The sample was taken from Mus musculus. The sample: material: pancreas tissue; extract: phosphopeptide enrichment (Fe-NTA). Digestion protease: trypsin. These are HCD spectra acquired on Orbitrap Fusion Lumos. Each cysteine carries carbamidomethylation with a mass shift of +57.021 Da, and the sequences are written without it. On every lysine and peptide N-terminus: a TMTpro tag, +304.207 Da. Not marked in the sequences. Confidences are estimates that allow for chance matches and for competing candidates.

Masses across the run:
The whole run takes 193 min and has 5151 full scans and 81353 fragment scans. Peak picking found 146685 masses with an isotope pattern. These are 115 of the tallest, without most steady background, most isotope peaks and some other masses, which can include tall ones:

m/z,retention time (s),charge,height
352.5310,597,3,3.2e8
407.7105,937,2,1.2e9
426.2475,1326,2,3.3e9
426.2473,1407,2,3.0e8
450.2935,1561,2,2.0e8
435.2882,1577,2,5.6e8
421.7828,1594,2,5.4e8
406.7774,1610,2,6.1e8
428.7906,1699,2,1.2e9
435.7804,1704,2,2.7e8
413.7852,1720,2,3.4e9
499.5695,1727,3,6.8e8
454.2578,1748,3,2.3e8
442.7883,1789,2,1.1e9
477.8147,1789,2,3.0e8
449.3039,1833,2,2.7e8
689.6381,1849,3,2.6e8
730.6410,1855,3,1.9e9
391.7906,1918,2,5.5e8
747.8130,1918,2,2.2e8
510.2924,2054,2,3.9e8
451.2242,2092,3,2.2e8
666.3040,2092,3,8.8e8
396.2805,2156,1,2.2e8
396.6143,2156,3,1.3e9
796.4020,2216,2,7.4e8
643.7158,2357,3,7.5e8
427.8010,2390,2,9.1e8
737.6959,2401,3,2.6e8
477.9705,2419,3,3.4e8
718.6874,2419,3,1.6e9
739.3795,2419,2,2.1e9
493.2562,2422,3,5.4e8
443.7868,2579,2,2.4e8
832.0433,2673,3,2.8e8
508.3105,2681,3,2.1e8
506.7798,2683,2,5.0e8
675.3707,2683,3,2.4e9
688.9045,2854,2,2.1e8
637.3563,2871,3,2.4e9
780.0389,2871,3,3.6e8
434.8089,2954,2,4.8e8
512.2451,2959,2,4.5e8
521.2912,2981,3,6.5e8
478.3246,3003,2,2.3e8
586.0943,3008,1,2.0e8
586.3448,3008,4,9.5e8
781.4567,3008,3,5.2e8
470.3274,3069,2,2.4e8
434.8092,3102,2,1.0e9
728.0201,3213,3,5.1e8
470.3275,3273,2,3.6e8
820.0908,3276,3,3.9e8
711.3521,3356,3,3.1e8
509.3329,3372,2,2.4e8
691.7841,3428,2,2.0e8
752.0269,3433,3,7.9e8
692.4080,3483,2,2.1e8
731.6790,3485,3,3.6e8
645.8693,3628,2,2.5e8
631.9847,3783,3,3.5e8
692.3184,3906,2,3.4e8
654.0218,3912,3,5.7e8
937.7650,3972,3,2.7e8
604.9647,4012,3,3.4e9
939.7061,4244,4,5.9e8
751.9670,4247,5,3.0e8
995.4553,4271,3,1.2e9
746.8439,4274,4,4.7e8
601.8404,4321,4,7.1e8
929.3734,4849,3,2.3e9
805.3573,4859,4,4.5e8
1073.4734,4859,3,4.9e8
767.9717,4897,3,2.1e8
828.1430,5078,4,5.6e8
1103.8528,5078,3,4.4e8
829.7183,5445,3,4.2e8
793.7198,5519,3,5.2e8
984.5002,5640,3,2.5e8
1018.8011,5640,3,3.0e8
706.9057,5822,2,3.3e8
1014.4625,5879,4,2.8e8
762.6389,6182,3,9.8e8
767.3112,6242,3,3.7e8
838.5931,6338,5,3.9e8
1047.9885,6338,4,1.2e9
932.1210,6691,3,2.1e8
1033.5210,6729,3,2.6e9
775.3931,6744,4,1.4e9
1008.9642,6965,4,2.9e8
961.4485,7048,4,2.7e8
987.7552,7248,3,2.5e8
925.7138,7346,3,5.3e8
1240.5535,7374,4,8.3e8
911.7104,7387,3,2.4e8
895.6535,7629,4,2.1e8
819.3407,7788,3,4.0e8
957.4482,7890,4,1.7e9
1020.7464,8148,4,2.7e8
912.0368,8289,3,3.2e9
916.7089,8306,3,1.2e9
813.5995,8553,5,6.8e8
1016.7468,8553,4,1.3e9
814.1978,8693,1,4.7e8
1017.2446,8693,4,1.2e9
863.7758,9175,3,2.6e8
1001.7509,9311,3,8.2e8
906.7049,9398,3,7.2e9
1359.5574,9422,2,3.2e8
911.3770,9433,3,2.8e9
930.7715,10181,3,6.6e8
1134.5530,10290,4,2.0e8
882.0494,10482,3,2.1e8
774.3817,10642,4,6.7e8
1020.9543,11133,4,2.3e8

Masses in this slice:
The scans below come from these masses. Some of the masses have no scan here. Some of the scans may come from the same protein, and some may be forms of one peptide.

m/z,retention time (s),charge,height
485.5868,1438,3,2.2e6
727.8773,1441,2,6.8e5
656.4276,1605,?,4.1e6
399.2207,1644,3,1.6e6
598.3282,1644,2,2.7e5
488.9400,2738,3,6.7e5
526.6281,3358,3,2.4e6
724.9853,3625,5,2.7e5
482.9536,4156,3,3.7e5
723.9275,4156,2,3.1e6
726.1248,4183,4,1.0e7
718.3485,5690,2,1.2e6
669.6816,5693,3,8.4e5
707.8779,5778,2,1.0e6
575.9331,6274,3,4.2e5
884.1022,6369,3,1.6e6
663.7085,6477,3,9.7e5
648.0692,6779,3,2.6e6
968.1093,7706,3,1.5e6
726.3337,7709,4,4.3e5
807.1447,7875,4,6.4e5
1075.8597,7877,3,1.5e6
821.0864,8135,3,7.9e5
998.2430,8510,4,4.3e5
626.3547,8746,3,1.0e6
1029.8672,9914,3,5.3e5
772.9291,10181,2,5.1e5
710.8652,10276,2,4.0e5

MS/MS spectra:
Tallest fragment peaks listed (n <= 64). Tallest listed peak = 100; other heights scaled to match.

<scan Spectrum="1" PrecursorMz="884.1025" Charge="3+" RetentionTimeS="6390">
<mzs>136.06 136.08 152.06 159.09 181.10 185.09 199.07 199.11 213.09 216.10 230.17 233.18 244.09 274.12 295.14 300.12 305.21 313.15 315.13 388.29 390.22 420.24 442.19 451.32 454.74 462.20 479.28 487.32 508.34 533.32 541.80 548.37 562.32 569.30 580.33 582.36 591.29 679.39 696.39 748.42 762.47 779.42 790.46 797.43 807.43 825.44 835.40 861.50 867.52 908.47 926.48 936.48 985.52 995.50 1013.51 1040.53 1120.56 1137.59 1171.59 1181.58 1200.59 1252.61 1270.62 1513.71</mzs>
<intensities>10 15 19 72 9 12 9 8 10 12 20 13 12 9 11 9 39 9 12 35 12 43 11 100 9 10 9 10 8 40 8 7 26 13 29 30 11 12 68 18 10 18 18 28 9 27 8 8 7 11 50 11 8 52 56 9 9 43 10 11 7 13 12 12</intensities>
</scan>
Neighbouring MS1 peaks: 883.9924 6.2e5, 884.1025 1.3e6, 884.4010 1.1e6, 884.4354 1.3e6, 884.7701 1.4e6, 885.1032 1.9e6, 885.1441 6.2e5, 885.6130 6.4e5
First choice: DIYTESWAQDPSQENMK (near certain)
Peak annotations: 136.08 immonium Y | 159.09 immonium W | 185.09 int(PS) | 213.09 int(DP) | 216.10 int(SQ) | 244.09 int(QD) | 274.12 int(SW) | 295.14 int(PSQ-18) | 300.12 int(DPS) | 305.21 cleaved tag | 313.15 int(PSQ) | 315.13 int(AQD) | 420.24 b1 | 442.19 int(PSQE) | 451.32 y1 | 533.32 b2 | 569.30 y7^2 | 582.36 y2 | 779.42 b4-18 | 797.43 b4 | 807.43 y4-18 | 825.44 y4 | 908.47 b5-18 | 926.48 b5 | 936.48 y5-17 | 985.52 a6 | 995.50 b6-18 | 1013.51 b6 | 1040.53 y6 | 1120.56 y7-17 | 1137.59 y7 | 1181.58 b7-18 | 1252.61 y8 | 1270.62 b8 | 1513.71 b10

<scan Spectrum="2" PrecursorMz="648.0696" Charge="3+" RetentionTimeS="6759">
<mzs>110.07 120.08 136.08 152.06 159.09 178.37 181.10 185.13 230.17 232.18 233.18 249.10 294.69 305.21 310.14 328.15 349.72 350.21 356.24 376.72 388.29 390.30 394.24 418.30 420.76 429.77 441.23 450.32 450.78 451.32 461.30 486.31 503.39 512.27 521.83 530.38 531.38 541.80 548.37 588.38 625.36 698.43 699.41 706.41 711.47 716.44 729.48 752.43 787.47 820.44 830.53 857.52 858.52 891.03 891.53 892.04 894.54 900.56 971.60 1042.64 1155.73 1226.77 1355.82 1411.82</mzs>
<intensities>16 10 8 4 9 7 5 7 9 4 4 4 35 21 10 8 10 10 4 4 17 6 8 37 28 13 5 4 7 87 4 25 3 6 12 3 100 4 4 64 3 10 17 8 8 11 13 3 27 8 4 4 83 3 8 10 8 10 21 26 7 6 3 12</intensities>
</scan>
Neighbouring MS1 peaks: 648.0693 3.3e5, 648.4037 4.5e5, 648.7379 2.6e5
First choice: LIPTEIALAQHK (near certain)
Peak annotations: 110.07 immonium H | 185.13 int(IA) | 294.69 y2^2 | 305.21 cleaved tag | 310.14 int(PTE-18) | 328.15 int(PTE) | 350.21 y3-17^2 | 390.30 a1 | 394.24 y4^2 | 418.30 b1 | 441.23 int(IPTE) | 450.78 y5^2 | 451.32 y1 | 503.39 a2 | 512.27 int(PTEIA) | 531.38 b2 | 588.38 y2 | 625.36 int(PTEIAL) | 698.43 y3-18 | 699.41 y3-17 | 706.41 y10^2 | 711.47 b4-18 | 716.44 y3 | 729.48 b4 | 787.47 y4 | 830.53 a5 | 858.52 b5 | 900.56 y5 | 971.60 b6 | 1042.64 b7 | 1155.73 b8 | 1226.77 b9 | 1411.82 y10

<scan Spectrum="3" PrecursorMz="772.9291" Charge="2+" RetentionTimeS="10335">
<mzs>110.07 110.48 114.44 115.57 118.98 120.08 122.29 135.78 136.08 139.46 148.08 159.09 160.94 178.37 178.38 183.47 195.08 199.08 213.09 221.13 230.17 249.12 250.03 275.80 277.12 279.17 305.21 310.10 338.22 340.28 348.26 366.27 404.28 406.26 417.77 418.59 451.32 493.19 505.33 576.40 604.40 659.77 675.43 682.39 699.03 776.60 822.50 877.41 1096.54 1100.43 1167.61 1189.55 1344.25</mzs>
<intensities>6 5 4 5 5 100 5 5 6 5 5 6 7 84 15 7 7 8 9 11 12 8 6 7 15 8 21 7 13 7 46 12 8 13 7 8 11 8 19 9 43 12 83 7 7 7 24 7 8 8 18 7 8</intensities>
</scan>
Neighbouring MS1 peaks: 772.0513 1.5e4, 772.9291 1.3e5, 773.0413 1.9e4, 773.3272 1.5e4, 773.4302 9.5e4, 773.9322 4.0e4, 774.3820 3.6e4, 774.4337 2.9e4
First choice: TVVAFETDVLF (near certain)
Peak annotations: 120.08 immonium F | 148.08 y1-18 | 249.12 int(FE-28) | 277.12 int(FE) | 279.17 y2 | 305.21 cleaved tag | 406.26 b1 | 493.19 int(FETD) | 505.33 b2 | 576.40 a3 | 604.40 b3 | 675.43 b4 | 822.50 b5 | 1167.61 b8

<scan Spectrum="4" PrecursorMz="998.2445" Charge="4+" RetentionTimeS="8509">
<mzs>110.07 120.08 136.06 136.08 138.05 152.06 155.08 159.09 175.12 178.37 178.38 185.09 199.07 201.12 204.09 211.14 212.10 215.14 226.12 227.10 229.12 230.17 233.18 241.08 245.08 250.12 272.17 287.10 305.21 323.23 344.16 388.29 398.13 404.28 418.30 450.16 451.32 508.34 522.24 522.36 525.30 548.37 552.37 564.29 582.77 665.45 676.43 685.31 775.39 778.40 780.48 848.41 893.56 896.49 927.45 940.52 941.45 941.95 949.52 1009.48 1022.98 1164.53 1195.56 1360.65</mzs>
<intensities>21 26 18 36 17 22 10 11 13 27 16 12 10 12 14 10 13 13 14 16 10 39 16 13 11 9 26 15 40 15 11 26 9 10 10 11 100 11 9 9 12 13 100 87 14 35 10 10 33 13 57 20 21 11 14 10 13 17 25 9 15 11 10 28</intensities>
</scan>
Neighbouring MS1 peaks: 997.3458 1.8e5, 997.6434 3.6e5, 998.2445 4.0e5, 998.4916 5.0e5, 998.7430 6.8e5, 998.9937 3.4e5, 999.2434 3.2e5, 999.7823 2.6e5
First choice: SGDPNMGNSPVPTHWYPYTLEN[Deamidated]GNYLDITK (toss-up); else SGDPNMGNSPVPTHWYPYTLENGNYLDITK via the M+1 peak (long shot); else SGDPNMGNSPVPTHWYPYTLENGN[Deamidated]YLDITK (long shot)
Peak annotations, taking the likeliest candidate: 110.07 immonium H | 136.08 immonium Y | 159.09 immonium W | 185.09 int(SP) | 201.12 int(LD-28) | 212.10 int(PN) | 215.14 int(TL) | 229.12 int(LD) | 245.08 int(EN[Deamidated]) | 287.10 int(N[Deamidated]GN) | 305.21 cleaved tag | 450.16 int(N[Deamidated]GNY) | 451.32 y1 | 522.24 int(PTHW) | 552.37 y2 | 564.29 b3 | 665.45 y3 | 685.31 int(PTHWY) | 775.39 b5 | 780.48 y4 | 848.41 b14^2 | 893.56 y5 | 941.45 b15^2 | 941.95 b15^2 isotope | 1022.98 b16^2 | 1164.53 b9 | 1360.65 b11

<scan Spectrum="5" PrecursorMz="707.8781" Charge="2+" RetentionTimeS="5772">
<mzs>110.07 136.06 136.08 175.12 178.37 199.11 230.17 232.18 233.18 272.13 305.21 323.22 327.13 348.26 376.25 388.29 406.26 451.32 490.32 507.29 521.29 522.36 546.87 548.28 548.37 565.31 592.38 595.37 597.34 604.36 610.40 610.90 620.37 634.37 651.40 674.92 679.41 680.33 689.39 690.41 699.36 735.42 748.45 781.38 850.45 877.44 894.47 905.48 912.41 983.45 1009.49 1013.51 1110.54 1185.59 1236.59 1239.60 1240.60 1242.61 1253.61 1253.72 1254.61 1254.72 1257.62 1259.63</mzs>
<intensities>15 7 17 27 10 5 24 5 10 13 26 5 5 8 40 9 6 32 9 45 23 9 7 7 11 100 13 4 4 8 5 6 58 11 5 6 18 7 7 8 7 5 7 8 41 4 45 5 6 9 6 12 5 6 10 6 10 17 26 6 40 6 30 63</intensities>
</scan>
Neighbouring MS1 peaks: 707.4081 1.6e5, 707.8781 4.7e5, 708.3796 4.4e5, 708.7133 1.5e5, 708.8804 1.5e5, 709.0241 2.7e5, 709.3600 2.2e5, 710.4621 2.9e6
First choice: TDLTDYLNR (near certain)
Peak annotations: 136.08 immonium Y | 175.12 y1 | 272.13 y2-17 | 305.21 cleaved tag | 406.26 b1 | 521.29 b2 | 548.28 y4-17 | 565.31 y4 | 634.37 b3 | 680.33 y5 | 699.36 precursor-17^2 | 735.42 b4 | 781.38 y6 | 850.45 b5 | 877.44 y7-17 | 894.47 y7 | 1009.49 y8 | 1013.51 b6

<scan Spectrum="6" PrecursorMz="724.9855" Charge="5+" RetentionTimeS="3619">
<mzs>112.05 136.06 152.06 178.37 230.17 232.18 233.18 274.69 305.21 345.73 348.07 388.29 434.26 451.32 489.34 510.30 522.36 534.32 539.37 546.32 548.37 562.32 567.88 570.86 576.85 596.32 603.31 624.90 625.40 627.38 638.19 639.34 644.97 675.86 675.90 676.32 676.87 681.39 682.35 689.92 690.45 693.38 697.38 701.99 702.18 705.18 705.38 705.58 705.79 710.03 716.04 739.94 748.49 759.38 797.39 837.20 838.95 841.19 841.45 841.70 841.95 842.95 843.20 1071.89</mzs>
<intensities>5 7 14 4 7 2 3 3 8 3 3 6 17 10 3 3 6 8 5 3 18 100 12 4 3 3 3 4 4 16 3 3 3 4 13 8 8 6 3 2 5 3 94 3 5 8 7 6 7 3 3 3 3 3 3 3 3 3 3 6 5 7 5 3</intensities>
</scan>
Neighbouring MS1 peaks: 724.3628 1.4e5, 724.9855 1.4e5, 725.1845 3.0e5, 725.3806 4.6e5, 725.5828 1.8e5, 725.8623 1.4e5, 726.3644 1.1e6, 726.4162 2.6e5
First choice: RPPKGEEGS[Phospho]EEEETENGPKPK (likely); else RPPKGEEGSEEEET[Phospho]ENGPKPK (long shot)
Peak annotations, taking the likeliest candidate: 274.69 y2^2 | 305.21 cleaved tag | 451.32 y1 | 539.37 y4^2 | 548.37 y2 | 567.88 y5^2 | 624.90 y6^2 | 625.40 y6^2 isotope | 739.94 y8^2

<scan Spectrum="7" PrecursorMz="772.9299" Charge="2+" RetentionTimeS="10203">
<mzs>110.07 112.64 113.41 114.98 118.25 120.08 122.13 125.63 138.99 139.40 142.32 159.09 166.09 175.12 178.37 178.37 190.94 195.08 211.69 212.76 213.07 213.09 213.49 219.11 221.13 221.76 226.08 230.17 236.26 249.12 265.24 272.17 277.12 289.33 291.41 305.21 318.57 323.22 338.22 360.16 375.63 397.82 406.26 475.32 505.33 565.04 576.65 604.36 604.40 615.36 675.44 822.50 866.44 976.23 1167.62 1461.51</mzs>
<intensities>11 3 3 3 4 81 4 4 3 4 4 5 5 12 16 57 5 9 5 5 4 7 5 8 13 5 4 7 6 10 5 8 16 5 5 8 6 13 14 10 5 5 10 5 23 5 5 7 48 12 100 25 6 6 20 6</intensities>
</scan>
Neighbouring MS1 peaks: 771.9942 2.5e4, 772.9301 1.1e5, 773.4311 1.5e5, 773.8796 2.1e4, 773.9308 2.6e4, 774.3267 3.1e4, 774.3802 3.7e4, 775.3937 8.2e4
The same precursor as scan 3, but 2 min earlier. The peaks in common include scan 3's b1, b2, b3, b4, b5 and b8.
First choice: TVVAFETDVLF (near certain)
Peak annotations: 120.08 immonium F | 166.09 y1 | 219.11 int(AF) | 249.12 int(FE-28) | 277.12 int(FE) | 305.21 cleaved tag | 406.26 b1 | 505.33 b2 | 604.40 b3 | 675.44 b4 | 822.50 b5 | 1167.62 b8

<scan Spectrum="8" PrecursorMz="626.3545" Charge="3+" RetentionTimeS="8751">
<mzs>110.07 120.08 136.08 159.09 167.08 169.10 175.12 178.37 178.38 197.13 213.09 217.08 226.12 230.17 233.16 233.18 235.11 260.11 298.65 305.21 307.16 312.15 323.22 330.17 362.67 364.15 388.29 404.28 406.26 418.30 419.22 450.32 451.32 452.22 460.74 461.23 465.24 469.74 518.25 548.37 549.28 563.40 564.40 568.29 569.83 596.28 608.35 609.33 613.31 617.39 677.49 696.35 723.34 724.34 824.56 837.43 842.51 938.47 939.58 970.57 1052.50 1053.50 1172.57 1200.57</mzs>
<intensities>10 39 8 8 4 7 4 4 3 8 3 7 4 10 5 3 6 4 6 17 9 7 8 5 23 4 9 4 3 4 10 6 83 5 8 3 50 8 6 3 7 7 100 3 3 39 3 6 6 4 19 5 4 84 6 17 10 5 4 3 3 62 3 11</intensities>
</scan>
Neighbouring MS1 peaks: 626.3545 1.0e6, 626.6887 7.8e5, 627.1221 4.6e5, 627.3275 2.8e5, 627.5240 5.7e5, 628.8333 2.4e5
First choice: CMQLTDFILK (near certain)
Peak annotations: 120.08 immonium F | 217.08 int(TD) | 260.11 int(MQ) | 305.21 cleaved tag | 312.15 int(LTD-18) | 330.17 int(LTD) | 364.15 int(TDF) | 451.32 y1 | 465.24 b1 | 564.40 y2 | 568.29 a2 | 596.28 b2 | 677.49 y3 | 696.35 a3 | 724.34 b3 | 824.56 y4 | 837.43 b4 | 938.47 b5 | 939.58 y5 | 1053.50 b6 | 1172.57 a7 | 1200.57 b7

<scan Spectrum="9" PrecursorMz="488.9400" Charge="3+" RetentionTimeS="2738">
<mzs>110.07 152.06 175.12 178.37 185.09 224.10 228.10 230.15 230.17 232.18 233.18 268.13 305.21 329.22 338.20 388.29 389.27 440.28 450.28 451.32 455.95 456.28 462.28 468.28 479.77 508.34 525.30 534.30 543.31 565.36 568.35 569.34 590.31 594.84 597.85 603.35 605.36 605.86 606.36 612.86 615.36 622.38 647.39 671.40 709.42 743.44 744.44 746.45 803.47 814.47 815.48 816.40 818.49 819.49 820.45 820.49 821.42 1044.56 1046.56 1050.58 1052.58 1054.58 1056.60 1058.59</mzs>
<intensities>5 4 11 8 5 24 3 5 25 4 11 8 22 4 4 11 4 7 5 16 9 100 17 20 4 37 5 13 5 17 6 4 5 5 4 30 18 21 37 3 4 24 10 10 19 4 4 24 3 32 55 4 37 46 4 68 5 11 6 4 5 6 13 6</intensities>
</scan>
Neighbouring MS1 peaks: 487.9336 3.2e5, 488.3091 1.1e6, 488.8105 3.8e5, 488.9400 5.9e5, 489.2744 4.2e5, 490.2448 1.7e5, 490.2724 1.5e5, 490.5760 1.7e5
First choice: no peptide assigned

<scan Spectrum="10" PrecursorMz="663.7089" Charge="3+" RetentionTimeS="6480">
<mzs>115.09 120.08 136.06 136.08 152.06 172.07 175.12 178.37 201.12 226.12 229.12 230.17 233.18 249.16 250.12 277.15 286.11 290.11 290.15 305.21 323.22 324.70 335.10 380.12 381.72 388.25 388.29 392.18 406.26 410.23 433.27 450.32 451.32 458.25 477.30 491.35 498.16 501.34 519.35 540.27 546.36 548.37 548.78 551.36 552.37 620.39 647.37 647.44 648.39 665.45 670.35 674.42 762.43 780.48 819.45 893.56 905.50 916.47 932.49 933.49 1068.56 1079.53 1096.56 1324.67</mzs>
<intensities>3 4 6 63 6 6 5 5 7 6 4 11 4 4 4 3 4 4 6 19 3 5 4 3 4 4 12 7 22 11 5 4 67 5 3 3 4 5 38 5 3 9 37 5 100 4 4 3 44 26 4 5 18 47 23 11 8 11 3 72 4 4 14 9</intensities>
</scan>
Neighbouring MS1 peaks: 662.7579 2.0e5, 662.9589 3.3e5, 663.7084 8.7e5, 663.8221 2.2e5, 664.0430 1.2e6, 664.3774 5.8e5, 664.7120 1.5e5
First choice: TLENGNYLDITK (near certain)
Peak annotations: 136.08 immonium Y | 172.07 int(NG) | 201.12 int(LD-28) | 229.12 int(LD) | 249.16 int(YL-28) | 277.15 int(YL) | 286.11 int(NGN) | 305.21 cleaved tag | 392.18 int(YLD) | 406.26 b1 | 451.32 y1 | 491.35 a2 | 501.34 b2-18 | 519.35 b2 | 552.37 y2 | 620.39 a3 | 647.44 y3-18 | 648.39 b3 | 665.45 y3 | 762.43 b4 | 780.48 y4 | 819.45 b5 | 893.56 y5 | 905.50 a6 | 916.47 b6-17 | 933.49 b6 | 1068.56 a7 | 1079.53 b7-17 | 1096.56 b7 | 1324.67 b9

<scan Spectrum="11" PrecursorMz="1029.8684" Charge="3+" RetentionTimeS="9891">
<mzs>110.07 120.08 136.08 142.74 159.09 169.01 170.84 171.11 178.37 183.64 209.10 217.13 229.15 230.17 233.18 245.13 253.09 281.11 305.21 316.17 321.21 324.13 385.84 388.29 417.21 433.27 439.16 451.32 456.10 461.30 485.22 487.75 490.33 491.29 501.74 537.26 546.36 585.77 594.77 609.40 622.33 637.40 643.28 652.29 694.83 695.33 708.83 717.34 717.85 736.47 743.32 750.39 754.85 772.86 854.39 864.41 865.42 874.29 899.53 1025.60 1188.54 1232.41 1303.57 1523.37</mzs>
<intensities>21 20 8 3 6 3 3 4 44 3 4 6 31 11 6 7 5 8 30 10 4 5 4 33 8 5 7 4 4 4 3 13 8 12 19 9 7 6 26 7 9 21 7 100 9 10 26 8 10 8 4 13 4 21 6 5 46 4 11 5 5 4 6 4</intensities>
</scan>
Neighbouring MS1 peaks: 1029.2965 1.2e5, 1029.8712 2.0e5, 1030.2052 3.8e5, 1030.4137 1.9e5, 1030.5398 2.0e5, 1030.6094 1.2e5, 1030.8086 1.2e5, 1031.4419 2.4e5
First choice: WMGADHADDLQYVFGKPFATPL (near certain)
Peak annotations: 110.07 immonium H | 120.08 immonium F | 136.08 immonium Y | 159.09 immonium W | 209.10 int(HA) | 217.13 int(PF-28) | 229.15 y2 | 245.13 int(PF) | 253.09 int(DH) | 305.21 cleaved tag | 316.17 int(PFA) | 324.13 int(ADH) | 417.21 int(PFAT) | 439.16 int(DHAD) | 490.33 int(GK) | 491.29 b1 | 501.74 b6^2 | 537.26 b7^2 | 585.77 b8-18^2 | 594.77 b8^2 | 622.33 b2 | 637.40 int(FGK) | 643.28 b9-18^2 | 652.29 b9^2 | 708.83 b10^2 | 736.47 int(VFGK) | 750.39 b4 | 772.86 b11^2 | 854.39 b12^2 | 865.42 b5 | 1188.54 b8 | 1303.57 b9

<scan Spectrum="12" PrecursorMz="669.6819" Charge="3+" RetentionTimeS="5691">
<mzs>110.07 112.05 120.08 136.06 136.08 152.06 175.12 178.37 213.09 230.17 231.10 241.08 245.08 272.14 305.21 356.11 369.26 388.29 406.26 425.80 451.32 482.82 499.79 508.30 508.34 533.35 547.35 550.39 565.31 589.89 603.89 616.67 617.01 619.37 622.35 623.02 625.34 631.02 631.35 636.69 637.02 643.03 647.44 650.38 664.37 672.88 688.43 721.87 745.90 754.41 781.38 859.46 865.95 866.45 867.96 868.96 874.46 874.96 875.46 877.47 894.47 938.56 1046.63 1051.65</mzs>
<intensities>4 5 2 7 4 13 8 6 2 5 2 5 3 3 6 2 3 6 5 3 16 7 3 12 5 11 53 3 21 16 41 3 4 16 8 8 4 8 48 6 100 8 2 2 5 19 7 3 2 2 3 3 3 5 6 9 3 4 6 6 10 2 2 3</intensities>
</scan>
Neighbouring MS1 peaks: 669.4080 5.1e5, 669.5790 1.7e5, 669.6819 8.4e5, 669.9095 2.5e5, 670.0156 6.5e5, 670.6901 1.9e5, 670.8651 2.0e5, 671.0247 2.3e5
Relative to scan 5, the neutral mass is about 592.28 Da heavier. Shared peaks include that scan's y1, y4, y6 and y7.
First choice: RLSRT[Phospho]DLTDYLNR (toss-up); else RLS[Phospho]RTDLTDYLNR (toss-up)
Peak annotations, taking the likeliest candidate: 136.08 immonium Y | 175.12 y1 | 272.14 y2-17 | 305.21 cleaved tag | 508.30 b6-98^2 | 565.31 y4 | 637.02 precursor-98^3 | 672.88 b9-98^2 | 721.87 b9^2 | 754.41 b10-98^2 | 781.38 y6 | 894.47 y7

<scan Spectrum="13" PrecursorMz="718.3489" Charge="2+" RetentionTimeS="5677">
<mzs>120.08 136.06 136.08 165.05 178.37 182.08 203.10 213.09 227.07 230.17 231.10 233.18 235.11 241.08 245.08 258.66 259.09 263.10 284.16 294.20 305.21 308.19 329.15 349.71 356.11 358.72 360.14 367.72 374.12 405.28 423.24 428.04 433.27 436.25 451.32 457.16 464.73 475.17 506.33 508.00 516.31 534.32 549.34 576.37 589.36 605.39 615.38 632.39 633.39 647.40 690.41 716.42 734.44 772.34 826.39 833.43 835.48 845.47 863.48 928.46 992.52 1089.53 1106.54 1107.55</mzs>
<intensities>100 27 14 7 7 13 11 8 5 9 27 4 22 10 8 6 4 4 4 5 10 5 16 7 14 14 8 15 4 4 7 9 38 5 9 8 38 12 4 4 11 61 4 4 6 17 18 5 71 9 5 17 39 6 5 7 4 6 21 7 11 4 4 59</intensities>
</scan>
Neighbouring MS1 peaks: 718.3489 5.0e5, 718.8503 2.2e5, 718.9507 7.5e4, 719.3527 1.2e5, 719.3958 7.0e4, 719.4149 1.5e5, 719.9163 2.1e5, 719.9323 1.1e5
First choice: QTVTEEDFY (near certain)
Peak annotations: 120.08 immonium F | 136.08 immonium Y | 182.08 y1 | 203.10 int(TE-28) | 213.09 int(TE-18) | 227.07 int(ED-18) | 231.10 int(TE) | 235.11 int(DF-28) | 241.08 int(EE-18) | 245.08 int(ED) | 259.09 int(EE) | 263.10 int(DF) | 305.21 cleaved tag | 329.15 y2 | 356.11 int(EED-18) | 360.14 int(TEE) | 374.12 int(EED) | 405.28 a1 | 433.27 b1 | 475.17 int(TEED) | 506.33 a2 | 516.31 b2-18 | 534.32 b2 | 605.39 a3 | 615.38 b3-18 | 633.39 b3 | 716.42 b4-18 | 734.44 b4 | 835.48 a5 | 845.47 b5-18 | 863.48 b5 | 992.52 b6 | 1089.53 b7-18 | 1107.55 b7

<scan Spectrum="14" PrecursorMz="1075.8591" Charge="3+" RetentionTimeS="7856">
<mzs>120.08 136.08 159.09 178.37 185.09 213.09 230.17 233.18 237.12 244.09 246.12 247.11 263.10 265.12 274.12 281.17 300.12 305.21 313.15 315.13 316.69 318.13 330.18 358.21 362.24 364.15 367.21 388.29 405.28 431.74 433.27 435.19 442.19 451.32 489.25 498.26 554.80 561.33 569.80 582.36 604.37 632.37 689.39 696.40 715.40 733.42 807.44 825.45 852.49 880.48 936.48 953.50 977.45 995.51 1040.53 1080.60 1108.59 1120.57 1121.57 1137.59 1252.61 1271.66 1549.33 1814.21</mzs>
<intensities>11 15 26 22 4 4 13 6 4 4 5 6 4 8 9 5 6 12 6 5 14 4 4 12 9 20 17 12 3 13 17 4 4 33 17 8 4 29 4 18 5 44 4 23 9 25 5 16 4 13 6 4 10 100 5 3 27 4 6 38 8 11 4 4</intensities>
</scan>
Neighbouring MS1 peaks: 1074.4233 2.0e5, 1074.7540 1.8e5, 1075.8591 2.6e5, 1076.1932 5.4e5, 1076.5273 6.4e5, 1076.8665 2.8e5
Compared with scan 1, the neutral mass is about 575.27 Da heavier. Shared peaks include scan 1's y1, y2, y4, y6, y7 and y8. Moved by the same mass: scan 1's b1 to 995.51 (b7 here), b2 to 1108.59 (b8 here).
First choice: GAQATFDIYTESWAQDPSQENMK (near certain)
Peak annotations: 120.08 immonium F | 136.08 immonium Y | 159.09 immonium W | 185.09 int(PS) | 213.09 int(DP) | 237.12 int(YT-28) | 244.09 int(QD) | 246.12 int(SW-28) | 247.11 int(YT-18) | 263.10 int(FD) | 265.12 int(YT) | 274.12 int(SW) | 300.12 int(DPS) | 305.21 cleaved tag | 313.15 int(PSQ) | 315.13 int(AQD) | 318.13 int(TES) | 362.24 b1 | 364.15 int(TFD) | 405.28 a2 | 433.27 b2 | 435.19 int(ATFD) | 442.19 int(PSQE) | 451.32 y1 | 561.33 b3 | 582.36 y2 | 604.37 a4 | 632.37 b4 | 696.40 y3 | 715.40 b5-18 | 733.42 b5 | 807.44 y4-18 | 825.45 y4 | 852.49 a6 | 880.48 b6 | 936.48 y5-17 | 953.50 y5 | 995.51 b7 | 1040.53 y6 | 1080.60 a8 | 1108.59 b8 | 1120.57 y7-17 | 1121.57 y7-17 isotope | 1137.59 y7 | 1252.61 y8 | 1271.66 b9

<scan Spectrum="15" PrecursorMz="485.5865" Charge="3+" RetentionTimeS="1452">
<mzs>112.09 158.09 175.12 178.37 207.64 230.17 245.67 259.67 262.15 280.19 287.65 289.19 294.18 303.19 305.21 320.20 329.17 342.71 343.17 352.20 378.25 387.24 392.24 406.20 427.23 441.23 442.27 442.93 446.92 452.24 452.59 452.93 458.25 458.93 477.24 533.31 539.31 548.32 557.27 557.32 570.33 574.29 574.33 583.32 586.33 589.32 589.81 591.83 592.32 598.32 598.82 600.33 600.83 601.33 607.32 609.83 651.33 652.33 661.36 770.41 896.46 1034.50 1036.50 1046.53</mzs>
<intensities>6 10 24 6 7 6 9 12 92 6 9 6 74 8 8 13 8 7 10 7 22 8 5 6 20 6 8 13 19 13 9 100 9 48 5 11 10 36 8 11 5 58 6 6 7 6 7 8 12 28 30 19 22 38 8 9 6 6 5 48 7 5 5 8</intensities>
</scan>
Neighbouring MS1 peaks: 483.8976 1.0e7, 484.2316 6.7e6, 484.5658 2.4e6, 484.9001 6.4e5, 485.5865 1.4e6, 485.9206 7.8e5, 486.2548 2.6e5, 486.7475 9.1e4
First choice: RGS[Phospho]PVPASSGR (near certain)
Peak annotations: 112.09 immonium R-17 | 158.09 y1-17 | 175.12 y1 | 259.67 b2^2 | 287.65 y6^2 | 294.18 b3-98^2 | 305.21 cleaved tag | 342.71 b4-98^2 | 343.17 b3^2 | 392.24 b5-98^2 | 406.20 y4 | 441.23 b5^2 | 452.93 precursor-98^3 | 477.24 y5 | 557.27 y6-17 | 574.29 y6 | 591.83 b10-98^2 | 770.41 y8 | 896.46 y10-98

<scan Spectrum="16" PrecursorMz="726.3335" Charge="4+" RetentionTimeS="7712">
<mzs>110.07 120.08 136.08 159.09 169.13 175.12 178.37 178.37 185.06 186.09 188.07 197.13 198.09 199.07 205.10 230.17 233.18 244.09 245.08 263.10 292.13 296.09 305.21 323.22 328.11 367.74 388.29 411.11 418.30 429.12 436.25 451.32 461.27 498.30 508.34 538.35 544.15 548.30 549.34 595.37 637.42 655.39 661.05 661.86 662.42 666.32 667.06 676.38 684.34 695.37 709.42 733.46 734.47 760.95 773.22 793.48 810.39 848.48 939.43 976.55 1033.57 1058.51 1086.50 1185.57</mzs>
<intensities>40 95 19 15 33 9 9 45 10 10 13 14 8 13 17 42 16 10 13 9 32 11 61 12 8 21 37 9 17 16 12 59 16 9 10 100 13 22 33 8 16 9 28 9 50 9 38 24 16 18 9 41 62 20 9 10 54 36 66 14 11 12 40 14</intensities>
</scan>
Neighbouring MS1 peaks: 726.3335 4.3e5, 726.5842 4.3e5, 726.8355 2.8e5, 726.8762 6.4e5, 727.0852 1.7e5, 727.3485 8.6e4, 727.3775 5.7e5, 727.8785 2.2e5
First choice: GGEFDEFVNDDT[Phospho]DDDLPVSK (near certain)
Peak annotations: 120.08 immonium F | 305.21 cleaved tag | 367.74 y4^2 | 451.32 y1 | 538.35 y2 | 548.30 b3 | 637.42 y3 | 695.37 b4 | 734.47 y4 | 810.39 b5 | 939.43 b6 | 1058.51 a7 | 1086.50 b7 | 1185.57 b8

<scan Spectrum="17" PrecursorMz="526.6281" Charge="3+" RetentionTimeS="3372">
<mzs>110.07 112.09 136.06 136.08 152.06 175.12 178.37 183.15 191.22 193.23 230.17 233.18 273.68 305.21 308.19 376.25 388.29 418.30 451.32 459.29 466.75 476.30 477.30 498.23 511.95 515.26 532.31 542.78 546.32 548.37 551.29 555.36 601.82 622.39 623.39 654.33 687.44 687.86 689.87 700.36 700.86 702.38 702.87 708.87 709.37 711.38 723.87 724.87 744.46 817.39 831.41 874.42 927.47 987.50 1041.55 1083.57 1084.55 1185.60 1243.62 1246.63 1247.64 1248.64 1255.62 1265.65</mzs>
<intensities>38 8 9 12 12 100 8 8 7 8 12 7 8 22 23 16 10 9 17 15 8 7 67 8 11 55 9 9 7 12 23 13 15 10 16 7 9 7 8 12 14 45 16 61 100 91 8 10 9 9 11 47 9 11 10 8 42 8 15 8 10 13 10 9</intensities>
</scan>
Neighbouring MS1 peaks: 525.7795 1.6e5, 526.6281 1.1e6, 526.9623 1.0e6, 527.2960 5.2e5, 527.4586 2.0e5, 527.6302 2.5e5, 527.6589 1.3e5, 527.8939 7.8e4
First choice: ATPLGYRPQDR (near certain)
Peak annotations: 112.09 immonium R-17 | 136.08 immonium Y | 175.12 y1 | 305.21 cleaved tag | 376.25 b1 | 459.29 b2-18 | 477.30 b2 | 498.23 y4-17 | 515.26 y4 | 532.31 b7^2 | 542.78 y9-17^2 | 551.29 y9^2 | 601.82 y10^2 | 654.33 y5-17 | 687.44 b4 | 702.38 b10^2 | 744.46 b5 | 817.39 y6-17 | 874.42 y7-17 | 987.50 y8-17 | 1083.57 y9-18 | 1084.55 y9-17 | 1185.60 y10-17

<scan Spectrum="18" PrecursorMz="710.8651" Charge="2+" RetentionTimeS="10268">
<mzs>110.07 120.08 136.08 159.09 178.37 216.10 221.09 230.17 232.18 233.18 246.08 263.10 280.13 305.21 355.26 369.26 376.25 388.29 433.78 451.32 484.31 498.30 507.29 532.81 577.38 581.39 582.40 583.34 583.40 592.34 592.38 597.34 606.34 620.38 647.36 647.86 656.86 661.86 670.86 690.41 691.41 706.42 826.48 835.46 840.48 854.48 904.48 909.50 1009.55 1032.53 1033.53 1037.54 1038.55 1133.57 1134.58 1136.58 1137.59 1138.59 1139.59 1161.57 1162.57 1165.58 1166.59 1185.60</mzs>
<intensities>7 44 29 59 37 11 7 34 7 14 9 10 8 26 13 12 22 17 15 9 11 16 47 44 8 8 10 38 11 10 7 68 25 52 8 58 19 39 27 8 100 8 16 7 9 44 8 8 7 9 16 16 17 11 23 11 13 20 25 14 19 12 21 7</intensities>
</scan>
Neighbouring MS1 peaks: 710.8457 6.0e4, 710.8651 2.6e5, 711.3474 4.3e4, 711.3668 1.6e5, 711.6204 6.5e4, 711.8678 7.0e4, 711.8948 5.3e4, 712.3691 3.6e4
First choice: AMIAYWTNF (near certain)
Peak annotations: 120.08 immonium F | 136.08 immonium Y | 159.09 immonium W | 263.10 y2-17 | 280.13 y2 | 305.21 cleaved tag | 376.25 b1 | 507.29 b2 | 592.38 a3 | 620.38 b3 | 691.41 b4 | 826.48 a5 | 854.48 b5

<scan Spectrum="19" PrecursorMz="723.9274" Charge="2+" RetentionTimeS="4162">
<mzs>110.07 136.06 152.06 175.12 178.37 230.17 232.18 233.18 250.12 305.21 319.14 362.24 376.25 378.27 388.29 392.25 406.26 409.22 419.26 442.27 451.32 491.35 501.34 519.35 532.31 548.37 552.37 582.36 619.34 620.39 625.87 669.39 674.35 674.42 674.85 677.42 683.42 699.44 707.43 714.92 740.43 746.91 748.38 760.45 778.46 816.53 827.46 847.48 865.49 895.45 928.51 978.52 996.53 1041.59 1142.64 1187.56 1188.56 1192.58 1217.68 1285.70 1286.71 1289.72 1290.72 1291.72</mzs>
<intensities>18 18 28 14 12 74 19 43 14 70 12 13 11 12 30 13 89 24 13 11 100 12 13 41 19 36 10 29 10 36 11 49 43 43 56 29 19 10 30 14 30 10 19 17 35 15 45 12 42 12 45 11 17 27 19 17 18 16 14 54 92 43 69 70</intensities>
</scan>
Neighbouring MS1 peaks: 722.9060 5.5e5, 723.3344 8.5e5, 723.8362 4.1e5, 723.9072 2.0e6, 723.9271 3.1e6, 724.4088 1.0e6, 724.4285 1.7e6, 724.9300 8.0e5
First choice: TITSASMK (near certain)
Peak annotations: 305.21 cleaved tag | 378.27 a1 | 406.26 b1 | 451.32 y1 | 491.35 a2 | 501.34 b2-18 | 519.35 b2 | 582.36 y2 | 620.39 b3 | 669.39 y3 | 707.43 b4 | 714.92 precursor-18^2 | 740.43 y4 | 760.45 b5-18 | 778.46 b5 | 827.46 y5 | 847.48 b6-18 | 865.49 b6 | 928.51 y6 | 978.52 b7-18 | 996.53 b7 | 1041.59 y7
Another precursor seems to contribute: NAEEFTK (2+), giving 552.37 y2 | 619.34 b3 | 699.44 y3 | 748.38 b4 | 895.45 b5

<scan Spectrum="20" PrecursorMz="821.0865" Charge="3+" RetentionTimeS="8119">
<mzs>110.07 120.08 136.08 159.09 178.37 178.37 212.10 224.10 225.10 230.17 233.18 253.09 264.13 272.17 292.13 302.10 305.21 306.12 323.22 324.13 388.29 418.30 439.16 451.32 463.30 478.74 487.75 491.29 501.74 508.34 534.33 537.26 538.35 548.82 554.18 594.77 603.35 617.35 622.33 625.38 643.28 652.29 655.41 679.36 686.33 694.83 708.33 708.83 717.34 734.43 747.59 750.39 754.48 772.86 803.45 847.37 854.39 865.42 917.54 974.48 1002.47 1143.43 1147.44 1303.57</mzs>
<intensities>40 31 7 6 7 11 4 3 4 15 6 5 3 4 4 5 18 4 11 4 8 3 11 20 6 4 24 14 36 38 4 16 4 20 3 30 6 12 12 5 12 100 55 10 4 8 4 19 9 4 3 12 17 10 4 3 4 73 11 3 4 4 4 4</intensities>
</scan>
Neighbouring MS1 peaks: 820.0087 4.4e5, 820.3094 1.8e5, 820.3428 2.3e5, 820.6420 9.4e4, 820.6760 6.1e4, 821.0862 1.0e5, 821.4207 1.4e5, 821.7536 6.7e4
Against scan 11, this peptide measures about 626.35 Da lighter. The peaks in common include that scan's b6^2, b7^2, b8^2, b9, b9^2, b10^2, b11^2 and b12^2.
First choice: WMGADHADDLQYVFGK (near certain)
Peak annotations: 110.07 immonium H | 120.08 immonium F | 136.08 immonium Y | 159.09 immonium W | 225.10 int(DH-28) | 253.09 int(DH) | 264.13 int(QY-28) | 292.13 int(QY) | 302.10 int(ADD) | 305.21 cleaved tag | 324.13 int(ADH) | 439.16 int(DHAD) | 451.32 y1 | 463.30 a1 | 491.29 b1 | 501.74 b6^2 | 508.34 y2 | 537.26 b7^2 | 594.77 b8^2 | 622.33 b2 | 643.28 b9-18^2 | 652.29 b9^2 | 655.41 y3 | 679.36 b3 | 708.83 b10^2 | 750.39 b4 | 754.48 y4 | 772.86 b11^2 | 854.39 b12^2 | 865.42 b5 | 917.54 y5 | 974.48 a6 | 1002.47 b6 | 1303.57 b9

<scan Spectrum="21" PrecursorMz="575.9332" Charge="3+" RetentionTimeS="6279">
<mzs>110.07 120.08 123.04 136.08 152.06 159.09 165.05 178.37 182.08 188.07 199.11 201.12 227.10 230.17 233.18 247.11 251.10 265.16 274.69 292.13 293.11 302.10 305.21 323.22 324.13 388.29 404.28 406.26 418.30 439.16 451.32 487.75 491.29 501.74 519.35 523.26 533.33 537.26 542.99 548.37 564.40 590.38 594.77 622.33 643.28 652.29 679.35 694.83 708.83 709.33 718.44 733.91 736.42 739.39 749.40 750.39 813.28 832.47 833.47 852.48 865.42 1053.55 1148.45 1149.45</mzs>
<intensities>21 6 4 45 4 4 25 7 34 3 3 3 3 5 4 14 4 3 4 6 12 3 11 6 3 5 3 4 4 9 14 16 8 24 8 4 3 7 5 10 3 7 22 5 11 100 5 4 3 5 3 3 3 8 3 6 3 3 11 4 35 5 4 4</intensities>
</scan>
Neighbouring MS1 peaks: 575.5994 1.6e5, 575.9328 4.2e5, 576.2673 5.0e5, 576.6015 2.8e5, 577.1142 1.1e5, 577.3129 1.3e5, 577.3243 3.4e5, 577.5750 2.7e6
Compared with scan 20, this peptide measures about 735.46 Da lighter. The peaks in common include scan 20's b3, b4, b5, b6^2, b7^2, b8^2, b9^2 and b10^2. Moved by the same mass: scan 20's y5 to 182.08 (y1 here).
First choice: WMGADHADDLQY (near certain)
Peak annotations: 110.07 immonium H | 136.08 immonium Y | 159.09 immonium W | 182.08 y1 | 292.13 y2-18 | 293.11 y2-17 | 302.10 int(ADD) | 305.21 cleaved tag | 324.13 int(ADH) | 439.16 int(DHAD) | 491.29 b1 | 501.74 b6^2 | 537.26 b7^2 | 594.77 b8^2 | 622.33 b2 | 643.28 b9-18^2 | 652.29 b9^2 | 679.35 b3 | 708.83 b10^2 | 750.39 b4 | 865.42 b5

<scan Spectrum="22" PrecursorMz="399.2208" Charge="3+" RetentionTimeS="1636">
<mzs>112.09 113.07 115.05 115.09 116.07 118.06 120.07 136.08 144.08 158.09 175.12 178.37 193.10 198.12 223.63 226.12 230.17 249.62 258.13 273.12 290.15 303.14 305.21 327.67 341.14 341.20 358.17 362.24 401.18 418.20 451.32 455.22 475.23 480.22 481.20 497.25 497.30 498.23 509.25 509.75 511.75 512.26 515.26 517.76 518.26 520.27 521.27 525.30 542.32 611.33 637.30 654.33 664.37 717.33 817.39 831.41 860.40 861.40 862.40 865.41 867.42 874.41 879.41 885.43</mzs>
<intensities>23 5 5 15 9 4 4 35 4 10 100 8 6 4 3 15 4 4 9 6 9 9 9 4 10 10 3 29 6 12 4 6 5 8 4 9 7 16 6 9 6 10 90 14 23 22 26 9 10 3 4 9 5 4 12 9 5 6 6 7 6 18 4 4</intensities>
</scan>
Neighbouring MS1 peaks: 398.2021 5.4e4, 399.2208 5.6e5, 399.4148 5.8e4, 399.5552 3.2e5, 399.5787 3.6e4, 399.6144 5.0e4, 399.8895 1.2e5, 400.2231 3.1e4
Relative to scan 17, this peptide measures about 382.22 Da lighter. The peaks in common include scan 17's y1 and y4. Moved by the same mass, divided by the ion's charge: scan 17's b5 to 362.24 (b1 here), b7^2 to 341.20 (b3^2 here).
First choice: GYRPQDR (near certain)
Peak annotations: 112.09 immonium R-17 | 136.08 immonium Y | 158.09 y1-17 | 175.12 y1 | 198.12 int(PQ-28) | 226.12 int(PQ) | 249.62 y4-17^2 | 258.13 y4^2 | 273.12 y2-17 | 290.15 y2 | 305.21 cleaved tag | 327.67 y5-17^2 | 341.14 int(PQD) | 341.20 b3^2 | 362.24 b1 | 401.18 y3-17 | 418.20 y3 | 497.25 y4-18 | 497.30 a2 | 498.23 y4-17 | 515.26 y4 | 525.30 b2 | 654.33 y5-17 | 664.37 b3-17 | 817.39 y6-17

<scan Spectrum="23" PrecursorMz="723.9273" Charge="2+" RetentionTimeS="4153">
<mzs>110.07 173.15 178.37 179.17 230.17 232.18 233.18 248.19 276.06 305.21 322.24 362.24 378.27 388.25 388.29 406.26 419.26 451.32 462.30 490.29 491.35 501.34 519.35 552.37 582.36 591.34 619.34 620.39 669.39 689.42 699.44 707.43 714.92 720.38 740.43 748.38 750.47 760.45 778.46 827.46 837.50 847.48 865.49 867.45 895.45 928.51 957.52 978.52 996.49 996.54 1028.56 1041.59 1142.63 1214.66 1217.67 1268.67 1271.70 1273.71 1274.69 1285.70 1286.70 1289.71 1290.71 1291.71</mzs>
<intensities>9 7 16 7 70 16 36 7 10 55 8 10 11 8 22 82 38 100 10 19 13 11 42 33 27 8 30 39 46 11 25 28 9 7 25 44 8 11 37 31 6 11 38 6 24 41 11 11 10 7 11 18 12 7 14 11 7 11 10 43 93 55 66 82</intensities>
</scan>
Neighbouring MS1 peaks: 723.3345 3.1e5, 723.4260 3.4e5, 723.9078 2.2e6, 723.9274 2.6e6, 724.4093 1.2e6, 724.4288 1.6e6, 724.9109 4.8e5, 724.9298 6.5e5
Same precursor as scan 19 and at about the same time. Shared peaks include scan 19's b7, y1, y2, y3, y4, y5, y6 and y7.
First choice: TITSASMK (near certain)
Peak annotations: 305.21 cleaved tag | 378.27 a1 | 406.26 b1 | 451.32 y1 | 491.35 a2 | 501.34 b2-18 | 519.35 b2 | 582.36 y2 | 620.39 b3 | 669.39 y3 | 689.42 b4-18 | 707.43 b4 | 714.92 precursor-18^2 | 740.43 y4 | 750.47 a5 | 760.45 b5-18 | 778.46 b5 | 827.46 y5 | 837.50 a6 | 847.48 b6-18 | 865.49 b6 | 928.51 y6 | 978.52 b7-18 | 996.54 b7 | 1041.59 y7
Another precursor seems to contribute: NAEEFTK (2+), giving 490.29 b2 | 552.37 y2 | 619.34 b3 | 699.44 y3 | 748.38 b4 | 895.45 b5 | 957.52 y5 | 996.49 b6 | 1028.56 y6

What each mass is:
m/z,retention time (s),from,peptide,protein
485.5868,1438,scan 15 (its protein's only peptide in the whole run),RGS[Phospho]PVPASSGR,Rps6ka4 (rests on one peptide)
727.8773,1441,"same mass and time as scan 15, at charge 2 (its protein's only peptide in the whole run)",RGS[Phospho]PVPASSGR,Rps6ka4 (rests on one peptide)
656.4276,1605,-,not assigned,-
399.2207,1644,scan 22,GYRPQDR,Cel
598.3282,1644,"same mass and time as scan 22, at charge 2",GYRPQDR,Cel
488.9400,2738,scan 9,not assigned,-
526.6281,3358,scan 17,ATPLGYRPQDR,Cel
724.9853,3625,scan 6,RPPKGEEGS[Phospho]EEEETENGPKPK (site uncertain),Ctr9
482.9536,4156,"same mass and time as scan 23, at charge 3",TITSASMK,Cel
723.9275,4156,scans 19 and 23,TITSASMK,Cel
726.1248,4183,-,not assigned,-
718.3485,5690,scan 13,QTVTEEDFY,Cel
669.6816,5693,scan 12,RLSRT[Phospho]DLTDYLNR (site uncertain),Uqcrc1
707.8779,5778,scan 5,TDLTDYLNR,Uqcrc1
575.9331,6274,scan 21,WMGADHADDLQY,Cel
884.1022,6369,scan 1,DIYTESWAQDPSQENMK,Cel
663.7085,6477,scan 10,TLENGNYLDITK,Cel
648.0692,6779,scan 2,LIPTEIALAQHK,Cel
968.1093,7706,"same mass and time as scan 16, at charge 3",GGEFDEFVNDDT[Phospho]DDDLPVSK,Ctr9
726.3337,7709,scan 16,GGEFDEFVNDDT[Phospho]DDDLPVSK,Ctr9
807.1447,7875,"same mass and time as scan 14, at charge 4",GAQATFDIYTESWAQDPSQENMK,Cel
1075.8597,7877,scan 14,GAQATFDIYTESWAQDPSQENMK,Cel
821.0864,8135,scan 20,WMGADHADDLQYVFGK,Cel
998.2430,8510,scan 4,SGDPNMGNSPVPTHWYPYTLEN[Deamidated]GNYLDITK (uncertain),Cel
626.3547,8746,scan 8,CMQLTDFILK,Rpl14
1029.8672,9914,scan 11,WMGADHADDLQYVFGKPFATPL,Cel
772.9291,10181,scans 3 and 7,TVVAFETDVLF,Cel
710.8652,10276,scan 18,AMIAYWTNF,Cel

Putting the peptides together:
- Scans 1, 2, 3, 4, 7, 10, 11, 13, 14, 17, 18, 19, 20, 21, 22 and 23: 14 peptides of Bile salt-activated lipase (Cel, Q64285). These scans cover residues 357-365, 379-401, 403-425, 450-478, 483-491 and 494-531 of its 599 residues.
- Scans 5 and 12: 2 peptides of Cytochrome b-c1 complex subunit 1, mitochondrial (Uqcrc1, Q9CZ13). These scans cover residues 210-222 of its 480 residues.
- Scans 6 and 16: 2 peptides of RNA polymerase-associated protein CTR9 homolog (Ctr9, Q62018). These scans cover residues 914-933 and 962-982 of its 1173 residues.